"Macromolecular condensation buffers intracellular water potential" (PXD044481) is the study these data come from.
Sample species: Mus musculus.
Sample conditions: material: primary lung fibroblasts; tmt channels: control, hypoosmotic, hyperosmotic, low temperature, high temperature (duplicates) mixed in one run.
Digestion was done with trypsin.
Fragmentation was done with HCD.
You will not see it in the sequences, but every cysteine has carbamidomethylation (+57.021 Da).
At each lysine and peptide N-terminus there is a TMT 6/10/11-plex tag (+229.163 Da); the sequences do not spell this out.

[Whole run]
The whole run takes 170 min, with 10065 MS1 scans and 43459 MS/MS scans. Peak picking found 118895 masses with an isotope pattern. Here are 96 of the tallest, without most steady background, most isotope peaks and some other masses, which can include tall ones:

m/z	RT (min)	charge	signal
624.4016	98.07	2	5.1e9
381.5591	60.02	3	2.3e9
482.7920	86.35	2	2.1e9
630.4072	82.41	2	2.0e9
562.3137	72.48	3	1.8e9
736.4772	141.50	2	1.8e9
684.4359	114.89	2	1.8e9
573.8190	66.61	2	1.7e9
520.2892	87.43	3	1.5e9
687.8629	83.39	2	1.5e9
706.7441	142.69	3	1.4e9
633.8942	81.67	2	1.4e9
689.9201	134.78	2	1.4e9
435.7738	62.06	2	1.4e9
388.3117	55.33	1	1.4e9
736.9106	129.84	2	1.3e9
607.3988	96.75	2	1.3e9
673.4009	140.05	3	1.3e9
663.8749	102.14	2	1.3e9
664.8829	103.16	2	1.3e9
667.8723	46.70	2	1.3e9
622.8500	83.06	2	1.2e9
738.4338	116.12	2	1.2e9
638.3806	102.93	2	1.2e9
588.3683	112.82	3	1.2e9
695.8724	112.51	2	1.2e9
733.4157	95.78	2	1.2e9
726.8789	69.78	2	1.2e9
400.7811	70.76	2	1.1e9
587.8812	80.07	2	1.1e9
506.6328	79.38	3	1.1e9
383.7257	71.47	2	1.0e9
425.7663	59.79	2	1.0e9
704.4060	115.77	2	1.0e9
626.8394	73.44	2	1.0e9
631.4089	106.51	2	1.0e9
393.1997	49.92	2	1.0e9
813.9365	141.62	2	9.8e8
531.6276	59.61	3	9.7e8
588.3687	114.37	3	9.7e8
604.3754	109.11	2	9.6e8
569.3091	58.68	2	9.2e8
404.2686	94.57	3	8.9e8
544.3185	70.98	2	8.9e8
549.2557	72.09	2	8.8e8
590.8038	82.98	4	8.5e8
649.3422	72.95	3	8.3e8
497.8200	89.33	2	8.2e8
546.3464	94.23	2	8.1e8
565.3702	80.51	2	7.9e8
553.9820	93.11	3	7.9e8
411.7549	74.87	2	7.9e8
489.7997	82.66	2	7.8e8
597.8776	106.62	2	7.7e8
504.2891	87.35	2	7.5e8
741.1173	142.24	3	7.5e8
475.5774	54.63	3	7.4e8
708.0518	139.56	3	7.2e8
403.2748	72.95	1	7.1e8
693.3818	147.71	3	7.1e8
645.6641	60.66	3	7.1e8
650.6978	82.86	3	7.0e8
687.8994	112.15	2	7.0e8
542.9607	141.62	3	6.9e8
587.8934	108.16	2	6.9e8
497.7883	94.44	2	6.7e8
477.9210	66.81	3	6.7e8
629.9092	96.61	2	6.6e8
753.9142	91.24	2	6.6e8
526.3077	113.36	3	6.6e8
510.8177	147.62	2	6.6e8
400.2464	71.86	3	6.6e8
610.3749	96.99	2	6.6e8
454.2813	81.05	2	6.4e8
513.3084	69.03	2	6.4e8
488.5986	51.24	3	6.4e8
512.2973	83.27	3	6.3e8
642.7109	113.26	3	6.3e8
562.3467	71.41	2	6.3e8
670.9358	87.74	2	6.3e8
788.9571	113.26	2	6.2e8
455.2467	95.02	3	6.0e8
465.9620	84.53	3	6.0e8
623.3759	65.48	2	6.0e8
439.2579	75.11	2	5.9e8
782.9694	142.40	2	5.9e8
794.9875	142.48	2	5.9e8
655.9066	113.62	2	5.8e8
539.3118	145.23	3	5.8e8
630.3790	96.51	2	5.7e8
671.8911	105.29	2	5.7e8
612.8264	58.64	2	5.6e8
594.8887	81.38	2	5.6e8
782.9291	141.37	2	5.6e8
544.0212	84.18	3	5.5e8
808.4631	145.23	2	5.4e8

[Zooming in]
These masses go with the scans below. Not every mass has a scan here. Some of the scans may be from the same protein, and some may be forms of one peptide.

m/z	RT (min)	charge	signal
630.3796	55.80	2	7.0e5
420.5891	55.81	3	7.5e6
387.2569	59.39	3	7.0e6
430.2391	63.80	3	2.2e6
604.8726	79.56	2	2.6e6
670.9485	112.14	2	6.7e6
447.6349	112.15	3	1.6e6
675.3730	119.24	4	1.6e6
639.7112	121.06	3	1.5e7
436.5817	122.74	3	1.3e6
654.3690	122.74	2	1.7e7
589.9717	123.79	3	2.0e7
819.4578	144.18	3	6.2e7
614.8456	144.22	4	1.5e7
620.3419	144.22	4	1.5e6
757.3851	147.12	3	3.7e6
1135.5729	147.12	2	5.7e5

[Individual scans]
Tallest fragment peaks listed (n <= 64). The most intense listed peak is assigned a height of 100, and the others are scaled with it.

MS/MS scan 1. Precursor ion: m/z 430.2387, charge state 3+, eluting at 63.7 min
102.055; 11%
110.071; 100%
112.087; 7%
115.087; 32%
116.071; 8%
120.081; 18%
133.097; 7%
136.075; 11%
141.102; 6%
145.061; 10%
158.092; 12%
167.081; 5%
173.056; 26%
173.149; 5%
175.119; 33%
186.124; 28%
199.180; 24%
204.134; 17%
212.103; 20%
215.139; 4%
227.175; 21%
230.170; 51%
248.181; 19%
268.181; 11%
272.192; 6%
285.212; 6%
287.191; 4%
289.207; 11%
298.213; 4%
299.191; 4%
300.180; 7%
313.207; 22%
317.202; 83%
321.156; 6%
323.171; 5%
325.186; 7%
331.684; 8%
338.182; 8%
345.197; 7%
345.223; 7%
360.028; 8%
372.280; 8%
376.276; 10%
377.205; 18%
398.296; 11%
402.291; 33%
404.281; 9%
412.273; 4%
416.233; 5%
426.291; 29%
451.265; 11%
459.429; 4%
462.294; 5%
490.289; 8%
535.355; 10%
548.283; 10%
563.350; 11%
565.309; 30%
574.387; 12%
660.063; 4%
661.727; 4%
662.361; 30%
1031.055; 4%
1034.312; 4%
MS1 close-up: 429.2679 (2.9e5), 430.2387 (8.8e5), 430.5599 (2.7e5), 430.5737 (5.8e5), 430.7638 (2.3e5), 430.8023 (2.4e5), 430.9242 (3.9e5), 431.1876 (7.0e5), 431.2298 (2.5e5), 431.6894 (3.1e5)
Peak assignments: 175.119 [y1 +R] | 338.182 [y2 +Y] | 451.265 [y3 +L] | 565.309 [y4 +N] | 662.361 [y5 +P] | 331.684 [y5++] | 377.205 [b1 +M(+15.99)] | 490.289 [b2 +I] | 158.092 [y1-NH3] | 321.156 [y2-NH3] | 548.283 [y4-NH3] | 323.171 [y5-NH3++] | 426.291 [b2-CH4SO] | 563.350 [b3-CH4SO] | 462.294 [a2] | 325.186 [int PNL] | 110.071 [imm(H)] | 112.087 [imm(R-NH3)] | 136.075 [imm(Y)] | 230.170 [cleaved tag]
Proposed sequence: M(+15.99)IHPNLYR (confidence 99%)

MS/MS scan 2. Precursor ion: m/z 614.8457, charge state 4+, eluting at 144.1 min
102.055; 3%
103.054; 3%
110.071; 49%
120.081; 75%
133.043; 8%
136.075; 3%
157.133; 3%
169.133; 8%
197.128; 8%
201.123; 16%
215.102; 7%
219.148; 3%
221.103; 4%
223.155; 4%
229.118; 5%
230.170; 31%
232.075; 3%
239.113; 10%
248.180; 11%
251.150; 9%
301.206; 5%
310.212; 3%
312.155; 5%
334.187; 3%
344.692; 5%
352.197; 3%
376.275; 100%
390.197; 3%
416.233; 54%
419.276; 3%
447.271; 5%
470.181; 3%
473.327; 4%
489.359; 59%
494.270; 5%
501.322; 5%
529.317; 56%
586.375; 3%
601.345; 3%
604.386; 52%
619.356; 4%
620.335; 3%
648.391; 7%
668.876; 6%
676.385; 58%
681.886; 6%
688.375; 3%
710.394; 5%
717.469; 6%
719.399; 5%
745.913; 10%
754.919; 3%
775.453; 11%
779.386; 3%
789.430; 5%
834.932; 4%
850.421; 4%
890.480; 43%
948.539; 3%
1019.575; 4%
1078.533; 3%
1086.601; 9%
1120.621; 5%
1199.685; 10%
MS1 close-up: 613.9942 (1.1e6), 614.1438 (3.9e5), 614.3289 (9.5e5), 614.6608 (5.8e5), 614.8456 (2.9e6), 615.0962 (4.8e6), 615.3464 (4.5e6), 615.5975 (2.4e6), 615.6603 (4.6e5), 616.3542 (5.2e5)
Peak assignments: 376.275 [y1 +K] | 489.359 [y2 +I] | 604.386 [y3 +D] | 717.469 [y4 +L] | 948.539 [y6 +CA] | 1019.575 [y7 +A] | 1120.621 [y8 +T] | 301.206 [b1 +A] | 416.233 [b2 +D] | 529.317 [b3 +I] | 676.385 [b4 +F] | 775.453 [b5 +V] | 890.480 [b6 +D] | 1086.601 [b8 +PV] | 1199.685 [b9 +L] | 668.876 [b10++ +H] | 719.399 [b11++ +T] | 754.919 [b12++ +A] | 834.932 [b13++ +C] | 586.375 [y3-H2O] | 620.335 [y9-H2O++] | 710.394 [b11-H2O++] | 745.913 [b12-H2O++] | 501.322 [a3] | 648.391 [a4] | 169.133 [int PV-CO] | 197.128 [int PV] | 201.123 [int DI-CO] | 215.102 [int VD] | 221.103 [int HT-H2O] | 223.155 [int LH-CO] | 229.118 [int DI] | 232.075 [int AC] | 239.113 [int HT] | 251.150 [int LH] | 310.212 [int PVL] | 312.155 [int VDP] | 334.187 [int LHT-H2O] | 352.197 [int LHT] | 447.271 [int PVLH] | 470.181 [int HTAC] | 619.356 [int PVLHTA] | 110.071 [imm(H)] | 120.081 [imm(F)] | 133.043 [imm(C(cam))] | 230.170 [cleaved tag]
Proposed sequence: ADIFVDPVLHTACALDIK (confidence 99%)

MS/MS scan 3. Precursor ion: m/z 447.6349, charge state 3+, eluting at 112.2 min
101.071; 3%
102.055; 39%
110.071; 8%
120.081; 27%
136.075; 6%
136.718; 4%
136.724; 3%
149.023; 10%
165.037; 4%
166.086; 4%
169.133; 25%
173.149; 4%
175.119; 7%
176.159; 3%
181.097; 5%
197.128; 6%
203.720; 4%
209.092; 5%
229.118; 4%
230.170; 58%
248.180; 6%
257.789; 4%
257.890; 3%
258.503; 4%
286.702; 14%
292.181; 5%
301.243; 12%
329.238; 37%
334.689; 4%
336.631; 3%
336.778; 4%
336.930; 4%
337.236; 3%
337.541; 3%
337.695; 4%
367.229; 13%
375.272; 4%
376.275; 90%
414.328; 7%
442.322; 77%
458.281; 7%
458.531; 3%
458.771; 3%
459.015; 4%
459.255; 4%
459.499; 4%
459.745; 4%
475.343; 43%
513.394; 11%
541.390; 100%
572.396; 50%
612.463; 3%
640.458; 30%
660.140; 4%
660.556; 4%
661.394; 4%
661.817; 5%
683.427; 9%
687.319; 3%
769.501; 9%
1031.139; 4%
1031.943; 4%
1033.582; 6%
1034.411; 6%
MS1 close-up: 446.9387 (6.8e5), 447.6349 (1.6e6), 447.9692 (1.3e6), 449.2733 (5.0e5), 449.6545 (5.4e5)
Peak assignments: 376.275 [y1 +K] | 475.343 [y2 +V] | 572.396 [y3 +P] | 286.702 [y3++] | 329.238 [b1 +V] | 442.322 [b2 +L] | 541.390 [b3 +V] | 640.458 [b4 +V] | 769.501 [b5 +E] | 683.427 [y4-H2O] | 301.243 [a1] | 414.328 [a2] | 513.394 [a3] | 612.463 [a4] | 169.133 [int PV-CO] | 197.128 [int PV] | 229.118 [int VE] | 102.055 [imm(E)] | 230.170 [cleaved tag]
Proposed sequence: VLVVEPVK (confidence 99%)

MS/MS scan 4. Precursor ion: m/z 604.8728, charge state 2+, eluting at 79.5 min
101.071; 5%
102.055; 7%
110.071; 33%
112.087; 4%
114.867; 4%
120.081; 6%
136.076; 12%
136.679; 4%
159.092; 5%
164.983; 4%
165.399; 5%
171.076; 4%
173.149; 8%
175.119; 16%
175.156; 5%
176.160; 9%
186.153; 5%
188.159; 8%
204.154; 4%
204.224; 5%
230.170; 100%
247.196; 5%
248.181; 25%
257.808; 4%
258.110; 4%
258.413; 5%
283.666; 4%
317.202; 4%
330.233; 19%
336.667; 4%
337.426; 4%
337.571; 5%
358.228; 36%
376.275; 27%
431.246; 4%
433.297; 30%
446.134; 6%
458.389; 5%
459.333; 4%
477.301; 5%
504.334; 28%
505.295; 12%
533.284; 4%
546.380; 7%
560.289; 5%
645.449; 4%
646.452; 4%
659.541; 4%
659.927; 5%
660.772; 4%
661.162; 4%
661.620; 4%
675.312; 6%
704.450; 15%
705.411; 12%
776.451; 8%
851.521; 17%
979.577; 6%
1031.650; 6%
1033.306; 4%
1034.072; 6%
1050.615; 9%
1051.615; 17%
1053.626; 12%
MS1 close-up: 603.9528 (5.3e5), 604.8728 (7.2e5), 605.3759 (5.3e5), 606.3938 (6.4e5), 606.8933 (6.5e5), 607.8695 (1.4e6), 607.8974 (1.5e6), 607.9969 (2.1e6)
Peak assignments: 376.275 [y1 +K] | 433.297 [y2 +G] | 504.334 [y3 +A] | 704.450 [y5 +TV] | 851.521 [y6 +F] | 358.228 [b1 +Q] | 505.295 [b2 +F] | 705.411 [b4 +TV] | 776.451 [b5 +A] | 330.233 [a1] | 477.301 [a2] | 101.071 [imm(Q)] | 120.081 [imm(F)] | 230.170 [cleaved tag]
Proposed sequence: QFTVAGK (confidence 90%)

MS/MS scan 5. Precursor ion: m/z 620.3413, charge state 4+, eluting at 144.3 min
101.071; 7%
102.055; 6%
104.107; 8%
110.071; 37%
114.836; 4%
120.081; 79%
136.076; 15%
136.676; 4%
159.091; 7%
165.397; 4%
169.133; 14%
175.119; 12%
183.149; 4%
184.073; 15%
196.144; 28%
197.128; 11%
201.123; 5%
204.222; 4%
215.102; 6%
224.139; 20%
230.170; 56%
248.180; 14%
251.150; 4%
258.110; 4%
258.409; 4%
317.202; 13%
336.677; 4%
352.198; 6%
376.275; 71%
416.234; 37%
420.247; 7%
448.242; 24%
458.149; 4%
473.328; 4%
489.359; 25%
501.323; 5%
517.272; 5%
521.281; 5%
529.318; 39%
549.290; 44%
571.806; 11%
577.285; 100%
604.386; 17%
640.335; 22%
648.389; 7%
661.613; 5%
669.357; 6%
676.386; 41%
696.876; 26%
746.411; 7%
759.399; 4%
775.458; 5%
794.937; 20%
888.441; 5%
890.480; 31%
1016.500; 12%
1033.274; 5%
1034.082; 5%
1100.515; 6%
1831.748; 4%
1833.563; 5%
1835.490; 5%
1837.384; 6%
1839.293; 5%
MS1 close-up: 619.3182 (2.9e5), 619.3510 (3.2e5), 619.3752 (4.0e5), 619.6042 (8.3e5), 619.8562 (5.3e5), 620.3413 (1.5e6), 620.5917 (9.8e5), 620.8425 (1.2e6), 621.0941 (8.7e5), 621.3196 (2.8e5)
Against scan 2, the neutral mass is about 21.98 Da heavier. Recurring here: scan 2's b2, b3, b4, b5, b6, y1 and y2.
Peak assignments: 376.275 [y1 +K] | 489.359 [y2 +I] | 521.281 [y7++] | 571.806 [y8++ +T] | 640.335 [y9++ +H] | 696.876 [y10++ +L] | 746.411 [y11++ +V] | 794.937 [y12++ +P] | 416.234 [b2 +AD] | 529.318 [b3 +I] | 676.386 [b4 +F] | 775.458 [b5 +V] | 890.480 [b6 +D] | 501.323 [a3] | 648.389 [a4] | 169.133 [int PV-CO] | 197.128 [int PV] | 215.102 [int VD] | 251.150 [int LH] | 352.198 [int LHT] | 110.071 [imm(H)] | 120.081 [imm(F)] | 230.170 [cleaved tag]
Proposed sequence: ADIFVDPVLHTACALDIK with a sodium ion in place of a proton (+21.982 Da); the site is not settled (confidence 90%)

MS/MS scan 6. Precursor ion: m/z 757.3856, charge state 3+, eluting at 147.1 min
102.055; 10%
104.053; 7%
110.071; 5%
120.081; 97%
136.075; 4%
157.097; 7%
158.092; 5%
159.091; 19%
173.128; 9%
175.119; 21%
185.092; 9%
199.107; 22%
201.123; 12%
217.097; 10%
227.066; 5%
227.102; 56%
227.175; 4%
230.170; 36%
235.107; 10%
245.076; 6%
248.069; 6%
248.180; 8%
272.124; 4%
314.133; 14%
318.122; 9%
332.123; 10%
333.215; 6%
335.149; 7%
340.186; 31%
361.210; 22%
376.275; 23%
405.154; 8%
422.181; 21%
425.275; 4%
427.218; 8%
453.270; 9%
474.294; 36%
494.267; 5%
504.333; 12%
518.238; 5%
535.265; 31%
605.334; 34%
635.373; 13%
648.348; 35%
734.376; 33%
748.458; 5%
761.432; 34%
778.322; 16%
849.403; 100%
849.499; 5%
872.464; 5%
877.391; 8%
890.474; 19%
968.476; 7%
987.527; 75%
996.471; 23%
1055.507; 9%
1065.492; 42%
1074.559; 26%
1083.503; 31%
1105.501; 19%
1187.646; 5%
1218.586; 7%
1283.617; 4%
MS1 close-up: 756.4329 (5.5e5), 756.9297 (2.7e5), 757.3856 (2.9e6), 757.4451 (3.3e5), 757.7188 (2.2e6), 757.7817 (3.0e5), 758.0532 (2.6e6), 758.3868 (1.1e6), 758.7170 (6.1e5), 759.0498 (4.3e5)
Peak assignments: 175.119 [y1 +R] | 335.149 [y2 +C] | 422.181 [y3 +S] | 535.265 [y4 +L] | 648.348 [y5 +I] | 761.432 [y6 +I] | 890.474 [y7 +E] | 987.527 [y8 +P] | 494.267 [y8++] | 1074.559 [y9 +S] | 1187.646 [y10 +L] | 361.210 [b1 +M] | 474.294 [b2 +L] | 605.334 [b3 +M] | 734.376 [b4 +E] | 849.403 [b5 +D] | 996.471 [b6 +F] | 1083.503 [b7 +S] | 1283.617 [b9 +LS] | 158.092 [y1-NH3] | 318.122 [y2-NH3] | 405.154 [y3-NH3] | 518.238 [y4-NH3] | 872.464 [y7-H2O] | 1065.492 [b7-H2O] | 333.215 [a1] | 968.476 [a6] | 1055.507 [a7] | 157.097 [int SP-CO] | 173.128 [int SL-CO] | 185.092 [int SP] | 199.107 [int PE-CO] | 201.123 [int SL] | 217.097 [int FS-H2O] | 227.066 [int ED-H2O] | 227.102 [int PE] | 227.175 [int II] | 235.107 [int FS] | 245.076 [int ED] | 248.069 [int SC] | 314.133 [int SPE] | 340.186 [int PEI] | 427.218 [int LSPE] | 453.270 [int PEII] | 102.055 [imm(E)] | 104.053 [imm(M)] | 120.081 [imm(F)] | 230.170 [cleaved tag]
Proposed sequence: MLMEDFSLSPEIILSCR (confidence 99%)

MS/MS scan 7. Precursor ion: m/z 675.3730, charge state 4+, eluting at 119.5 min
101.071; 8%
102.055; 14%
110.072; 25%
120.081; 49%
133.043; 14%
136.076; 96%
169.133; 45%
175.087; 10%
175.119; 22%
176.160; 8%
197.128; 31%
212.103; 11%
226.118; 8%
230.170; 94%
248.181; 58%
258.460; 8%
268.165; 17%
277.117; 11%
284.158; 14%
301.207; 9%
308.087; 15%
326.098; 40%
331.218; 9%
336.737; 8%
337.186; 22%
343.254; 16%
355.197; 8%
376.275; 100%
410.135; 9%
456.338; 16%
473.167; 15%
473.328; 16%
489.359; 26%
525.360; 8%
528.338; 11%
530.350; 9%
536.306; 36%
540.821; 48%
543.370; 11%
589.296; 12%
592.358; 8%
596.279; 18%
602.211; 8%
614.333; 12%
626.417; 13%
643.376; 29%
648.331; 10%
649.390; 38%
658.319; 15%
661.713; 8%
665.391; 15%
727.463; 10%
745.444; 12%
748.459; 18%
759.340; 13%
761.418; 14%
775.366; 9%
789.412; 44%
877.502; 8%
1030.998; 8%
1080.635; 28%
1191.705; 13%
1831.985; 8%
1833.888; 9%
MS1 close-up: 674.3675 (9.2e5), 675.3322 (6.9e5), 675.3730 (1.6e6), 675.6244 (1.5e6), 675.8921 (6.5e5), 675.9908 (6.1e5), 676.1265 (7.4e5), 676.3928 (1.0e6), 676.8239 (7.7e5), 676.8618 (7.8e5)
Peak assignments: 376.275 [y1 +K] | 489.359 [y2 +L] | 626.417 [y3 +H] | 727.463 [y4 +T] | 1080.635 [y8] | 540.821 [y8++] | 301.207 [b1 +A] | 589.296 [b4 +AGC] | 789.412 [b6 +SI] | 658.319 [b5-H2O] | 761.418 [a6] | 226.118 [int PAG] | 268.165 [int PVA] | 355.197 [int PVAS] | 101.071 [imm(Q)] | 110.072 [imm(H)] | 120.081 [imm(F)] | 133.043 [imm(C(cam))] | 230.170 [cleaved tag]
Proposed sequence: AAGCSIPVASVATGFPAGQTHLK (confidence 90%)

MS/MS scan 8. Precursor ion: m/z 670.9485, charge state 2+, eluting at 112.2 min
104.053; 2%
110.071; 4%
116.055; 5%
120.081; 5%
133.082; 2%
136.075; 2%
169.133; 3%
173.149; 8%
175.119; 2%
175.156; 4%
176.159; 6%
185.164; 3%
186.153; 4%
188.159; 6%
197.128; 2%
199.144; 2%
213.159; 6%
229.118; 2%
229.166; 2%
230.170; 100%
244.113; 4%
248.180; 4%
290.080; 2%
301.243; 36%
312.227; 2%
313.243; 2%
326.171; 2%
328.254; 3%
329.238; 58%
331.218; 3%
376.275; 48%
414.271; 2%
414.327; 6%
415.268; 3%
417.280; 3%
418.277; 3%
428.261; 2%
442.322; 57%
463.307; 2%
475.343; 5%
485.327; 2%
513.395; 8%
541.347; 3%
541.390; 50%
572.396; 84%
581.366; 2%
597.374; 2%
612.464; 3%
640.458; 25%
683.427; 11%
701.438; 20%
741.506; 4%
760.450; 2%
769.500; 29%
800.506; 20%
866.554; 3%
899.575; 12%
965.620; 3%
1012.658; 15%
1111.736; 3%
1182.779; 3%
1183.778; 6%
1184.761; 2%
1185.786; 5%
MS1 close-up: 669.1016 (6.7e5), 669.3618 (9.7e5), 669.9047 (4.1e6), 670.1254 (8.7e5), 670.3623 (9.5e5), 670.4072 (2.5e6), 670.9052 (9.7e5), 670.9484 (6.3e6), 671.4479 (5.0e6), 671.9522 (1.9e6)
Same neutral mass as scan 3, at another charge and at about the same time. Shared peaks include scan 3's b1, b2, b3, b4, b5, y1, y2 and y3.
Peak assignments: 376.275 [y1 +K] | 475.343 [y2 +V] | 572.396 [y3 +P] | 701.438 [y4 +E] | 800.506 [y5 +V] | 899.575 [y6 +V] | 1012.658 [y7 +L] | 329.238 [b1 +V] | 442.322 [b2 +L] | 541.390 [b3 +V] | 640.458 [b4 +V] | 769.500 [b5 +E] | 866.554 [b6 +P] | 965.620 [b7 +V] | 683.427 [y4-H2O] | 301.243 [a1] | 414.327 [a2] | 513.395 [a3] | 612.464 [a4] | 741.506 [a5] | 169.133 [int PV-CO] | 185.164 [int LV-CO] | 197.128 [int PV] | 199.144 [int VV] | 213.159 [int LV] | 229.118 [int VE] | 312.227 [int LVV] | 326.171 [int VEP] | 230.170 [cleaved tag]
Proposed sequence: VLVVEPVK (confidence 99%)

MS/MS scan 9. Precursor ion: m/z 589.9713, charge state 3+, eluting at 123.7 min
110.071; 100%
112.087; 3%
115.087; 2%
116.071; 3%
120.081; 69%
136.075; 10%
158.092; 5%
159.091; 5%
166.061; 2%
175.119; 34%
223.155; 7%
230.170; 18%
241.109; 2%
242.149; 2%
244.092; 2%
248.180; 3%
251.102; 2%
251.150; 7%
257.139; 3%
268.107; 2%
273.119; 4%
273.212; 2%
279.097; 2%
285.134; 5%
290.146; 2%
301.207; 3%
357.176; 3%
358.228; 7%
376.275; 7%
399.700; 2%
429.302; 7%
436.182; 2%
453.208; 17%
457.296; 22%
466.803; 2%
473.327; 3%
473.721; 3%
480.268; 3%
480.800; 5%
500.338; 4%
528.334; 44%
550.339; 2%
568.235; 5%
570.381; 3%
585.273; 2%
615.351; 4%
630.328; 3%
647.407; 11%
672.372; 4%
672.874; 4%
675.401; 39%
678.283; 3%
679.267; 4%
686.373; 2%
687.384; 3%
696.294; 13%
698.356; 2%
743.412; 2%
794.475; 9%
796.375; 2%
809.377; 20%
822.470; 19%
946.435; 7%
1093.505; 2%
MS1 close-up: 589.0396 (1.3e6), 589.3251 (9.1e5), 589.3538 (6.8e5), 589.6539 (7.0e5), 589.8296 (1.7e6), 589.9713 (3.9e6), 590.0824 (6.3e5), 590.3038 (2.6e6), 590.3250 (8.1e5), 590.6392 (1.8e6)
Peak assignments: 175.119 [y1 +R] | 290.146 [y2 +D] | 453.208 [y3 +Y] | 568.235 [y4 +D] | 696.294 [y5 +Q] | 809.377 [y6 +L] | 946.435 [y7 +H] | 473.721 [y7++] | 1093.505 [y8 +F] | 301.207 [b1 +A] | 358.228 [b2 +G] | 457.296 [b3 +V] | 528.334 [b4 +A] | 675.401 [b5 +F] | 822.470 [b6 +F] | 480.268 [b7++ +H] | 158.092 [y1-NH3] | 273.119 [y2-NH3] | 436.182 [y3-NH3] | 678.283 [y5-H2O] | 679.267 [y5-NH3] | 273.212 [a1] | 429.302 [a3] | 500.338 [a4] | 647.407 [a5] | 794.475 [a6] | 223.155 [int HL-CO] | 242.149 [int LQ] | 244.092 [int QD] | 251.102 [int DY-CO] | 251.150 [int HL] | 257.139 [int FH-CO] | 279.097 [int DY] | 285.134 [int FH] | 357.176 [int LQD] | 110.071 [imm(H)] | 112.087 [imm(R-NH3)] | 120.081 [imm(F)] | 136.075 [imm(Y)] | 230.170 [cleaved tag]
Proposed sequence: AGVAFFHLQDYDR (confidence 99%)

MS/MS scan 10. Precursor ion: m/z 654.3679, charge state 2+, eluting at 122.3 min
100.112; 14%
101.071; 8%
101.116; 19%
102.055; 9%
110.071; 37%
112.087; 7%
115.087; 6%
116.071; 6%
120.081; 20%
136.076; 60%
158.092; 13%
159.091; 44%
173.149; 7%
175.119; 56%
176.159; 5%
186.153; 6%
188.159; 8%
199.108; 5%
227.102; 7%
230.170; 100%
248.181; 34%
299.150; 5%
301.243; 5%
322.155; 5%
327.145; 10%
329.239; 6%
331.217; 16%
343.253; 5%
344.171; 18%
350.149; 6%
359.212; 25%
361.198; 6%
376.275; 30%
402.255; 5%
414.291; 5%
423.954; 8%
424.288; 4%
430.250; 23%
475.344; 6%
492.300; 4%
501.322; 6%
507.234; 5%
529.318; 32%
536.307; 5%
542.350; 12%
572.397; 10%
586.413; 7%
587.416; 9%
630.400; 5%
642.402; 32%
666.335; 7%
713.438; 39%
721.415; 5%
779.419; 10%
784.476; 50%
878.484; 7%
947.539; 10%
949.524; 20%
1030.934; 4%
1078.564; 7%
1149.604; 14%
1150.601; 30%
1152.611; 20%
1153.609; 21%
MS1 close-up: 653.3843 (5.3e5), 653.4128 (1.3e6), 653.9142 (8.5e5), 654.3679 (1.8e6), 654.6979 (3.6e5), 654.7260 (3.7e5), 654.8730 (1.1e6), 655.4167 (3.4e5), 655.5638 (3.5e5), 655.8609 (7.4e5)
Peak assignments: 175.119 [y1 +R] | 361.198 [y2 +W] | 666.335 [y5 +AAY] | 779.419 [y6 +L] | 878.484 [y7 +V] | 949.524 [y8 +A] | 359.212 [b1 +E] | 430.250 [b2 +A] | 529.318 [b3 +V] | 642.402 [b4 +L] | 713.438 [b5 +A] | 784.476 [b6 +A] | 947.539 [b7 +Y] | 158.092 [y1-NH3] | 344.171 [y2-NH3] | 507.234 [y3-NH3] | 331.217 [a1] | 402.255 [a2] | 501.322 [a3] | 322.155 [int YW-CO] | 350.149 [int YW] | 102.055 [imm(E)] | 112.087 [imm(R-NH3)] | 136.076 [imm(Y)] | 159.091 [imm(W)] | 230.170 [cleaved tag]
Proposed sequence: EAVLAAYWR (confidence 99%)

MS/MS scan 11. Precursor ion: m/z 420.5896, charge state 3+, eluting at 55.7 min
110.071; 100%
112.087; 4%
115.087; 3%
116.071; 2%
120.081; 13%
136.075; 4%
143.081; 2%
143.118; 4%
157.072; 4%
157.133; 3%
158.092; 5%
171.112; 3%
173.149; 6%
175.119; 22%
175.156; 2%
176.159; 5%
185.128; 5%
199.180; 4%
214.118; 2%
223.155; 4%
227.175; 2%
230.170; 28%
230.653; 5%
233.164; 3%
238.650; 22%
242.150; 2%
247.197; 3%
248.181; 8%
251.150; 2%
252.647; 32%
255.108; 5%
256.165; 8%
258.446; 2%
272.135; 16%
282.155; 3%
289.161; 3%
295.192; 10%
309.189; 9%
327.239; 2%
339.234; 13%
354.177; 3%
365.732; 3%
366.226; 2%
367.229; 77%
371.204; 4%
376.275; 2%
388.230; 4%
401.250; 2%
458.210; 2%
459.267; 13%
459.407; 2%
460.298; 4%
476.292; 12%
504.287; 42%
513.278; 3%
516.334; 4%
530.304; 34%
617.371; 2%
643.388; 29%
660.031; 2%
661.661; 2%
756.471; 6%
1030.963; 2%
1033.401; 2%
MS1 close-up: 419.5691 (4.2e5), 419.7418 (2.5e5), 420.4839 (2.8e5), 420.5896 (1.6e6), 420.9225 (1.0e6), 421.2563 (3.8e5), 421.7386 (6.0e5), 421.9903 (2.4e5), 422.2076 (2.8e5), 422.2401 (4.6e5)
Peak assignments: 175.119 [y1 +R] | 289.161 [y2 +N] | 388.230 [y3 +V] | 459.267 [y4 +A] | 530.304 [y5 +A] | 643.388 [y6 +L] | 756.471 [y7 +L] | 367.229 [b1 +H] | 504.287 [b2 +H] | 252.647 [b2++] | 617.371 [b3 +L] | 309.189 [b3++] | 365.732 [b4++ +L] | 401.250 [b5++ +A] | 158.092 [y1-NH3] | 272.135 [y2-NH3] | 371.204 [y3-NH3] | 513.278 [y5-NH3] | 339.234 [a1] | 476.292 [a2] | 115.087 [int AA-CO] | 143.081 [int AA] | 143.118 [int AV-CO] | 157.133 [int LA-CO] | 171.112 [int AV] | 185.128 [int LA] | 199.180 [int LL-CO] | 214.118 [int VN] | 223.155 [int HL-CO] | 227.175 [int LL] | 242.150 [int AAV] | 251.150 [int HL] | 256.165 [int LAA] | 110.071 [imm(H)] | 112.087 [imm(R-NH3)] | 230.170 [cleaved tag]
Proposed sequence: HHLLAAVNR (confidence 99%)

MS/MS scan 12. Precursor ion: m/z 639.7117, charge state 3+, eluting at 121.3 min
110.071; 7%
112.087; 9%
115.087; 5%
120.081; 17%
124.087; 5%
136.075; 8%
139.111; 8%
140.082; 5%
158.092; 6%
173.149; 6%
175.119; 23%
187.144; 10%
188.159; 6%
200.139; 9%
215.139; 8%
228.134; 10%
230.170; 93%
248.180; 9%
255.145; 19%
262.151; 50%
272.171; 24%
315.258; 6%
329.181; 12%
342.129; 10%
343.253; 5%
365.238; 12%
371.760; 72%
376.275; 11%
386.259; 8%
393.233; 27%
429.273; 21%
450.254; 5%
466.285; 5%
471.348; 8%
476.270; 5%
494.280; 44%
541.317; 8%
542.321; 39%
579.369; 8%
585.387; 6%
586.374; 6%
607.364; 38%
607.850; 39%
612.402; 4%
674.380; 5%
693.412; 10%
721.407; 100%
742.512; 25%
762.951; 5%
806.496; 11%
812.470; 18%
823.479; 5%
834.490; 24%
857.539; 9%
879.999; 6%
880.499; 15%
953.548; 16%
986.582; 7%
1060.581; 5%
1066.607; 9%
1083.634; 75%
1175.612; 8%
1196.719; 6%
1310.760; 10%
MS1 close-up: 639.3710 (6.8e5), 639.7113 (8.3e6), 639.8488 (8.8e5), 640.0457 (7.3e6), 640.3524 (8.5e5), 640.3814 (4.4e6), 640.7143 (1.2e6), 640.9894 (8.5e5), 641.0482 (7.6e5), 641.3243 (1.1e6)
Peak assignments: 175.119 [y1 +R] | 272.171 [y2 +P] | 742.512 [y4 +LK] | 371.760 [y4++] | 857.539 [y5 +D] | 429.273 [y5++] | 986.582 [y6 +E] | 1083.634 [y7 +P] | 542.321 [y7++] | 1196.719 [y8 +I] | 1310.760 [y9 +N] | 762.951 [y11++ +TI] | 393.233 [b1 +Y] | 494.280 [b2 +T] | 607.364 [b3 +I] | 721.407 [b4 +N] | 834.490 [b5 +I] | 1060.581 [b7 +PE] | 1175.612 [b8 +D] | 823.479 [b10++ +LK] | 158.092 [y1-NH3] | 255.145 [y2-NH3] | 612.402 [y3-NH3] | 1066.607 [y7-NH3] | 476.270 [b2-H2O] | 365.238 [a1] | 466.285 [a2] | 579.369 [a3] | 693.412 [a4] | 806.496 [a5] | 187.144 [int TI-CO] | 200.139 [int IN-CO] | 215.139 [int TI] | 228.134 [int IN] | 329.181 [int TIN] | 342.129 [int PED] | 471.348 [int LK] | 586.374 [int DLK] | 812.470 [int PEDLK] | 112.087 [imm(R-NH3)] | 136.075 [imm(Y)] | 230.170 [cleaved tag]
Proposed sequence: YTINIPEDLKPR (confidence 99%)

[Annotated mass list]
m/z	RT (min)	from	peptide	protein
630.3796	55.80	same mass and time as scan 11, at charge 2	HHLLAAVNR	Ttc9c
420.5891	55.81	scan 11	HHLLAAVNR	Ttc9c
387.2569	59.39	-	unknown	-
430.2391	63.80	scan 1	M(+15.99)IHPNLYR	Sec24b
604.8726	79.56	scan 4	QFTVAGK	Trappc14
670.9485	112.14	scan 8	VLVVEPVK	Trappc14
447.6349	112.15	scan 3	VLVVEPVK	Trappc14
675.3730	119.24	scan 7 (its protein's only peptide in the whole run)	AAGCSIPVASVATGFPAGQTHLK	Dera (rests on one peptide)
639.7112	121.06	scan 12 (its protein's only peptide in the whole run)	YTINIPEDLKPR	Aco1 (rests on one peptide)
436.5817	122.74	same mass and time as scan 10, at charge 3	EAVLAAYWR	Fasn
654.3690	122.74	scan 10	EAVLAAYWR	Fasn
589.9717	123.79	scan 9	AGVAFFHLQDYDR	Ttc9c
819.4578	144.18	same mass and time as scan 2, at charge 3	ADIFVDPVLHTACALDIK	Glg1
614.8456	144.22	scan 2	ADIFVDPVLHTACALDIK	Glg1
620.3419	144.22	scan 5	ADIFVDPVLHTACALDIK with a sodium ion in place of a proton (+21.982 Da) (unlocalised)	Glg1
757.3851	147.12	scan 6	MLMEDFSLSPEIILSCR	Glg1
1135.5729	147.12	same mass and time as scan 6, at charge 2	MLMEDFSLSPEIILSCR	Glg1

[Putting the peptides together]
- Scans 2, 5 and 6: 2 peptides of Golgi apparatus protein 1 (Glg1, Q61543). These scans cover residues 425-441 and 1055-1072 of its 1175 residues.
- Scans 3, 4 and 8: 2 peptides of Trafficking protein particle complex subunit 14 (Trappc14, Q3UTZ3). These scans cover residues 229-235 and 573-580 of its 580 residues.
- Scans 9 and 11: 2 peptides of Tetratricopeptide repeat protein 9C (Ttc9c, Q810A3). These scans cover residues 114-126 and 129-137 of its 171 residues.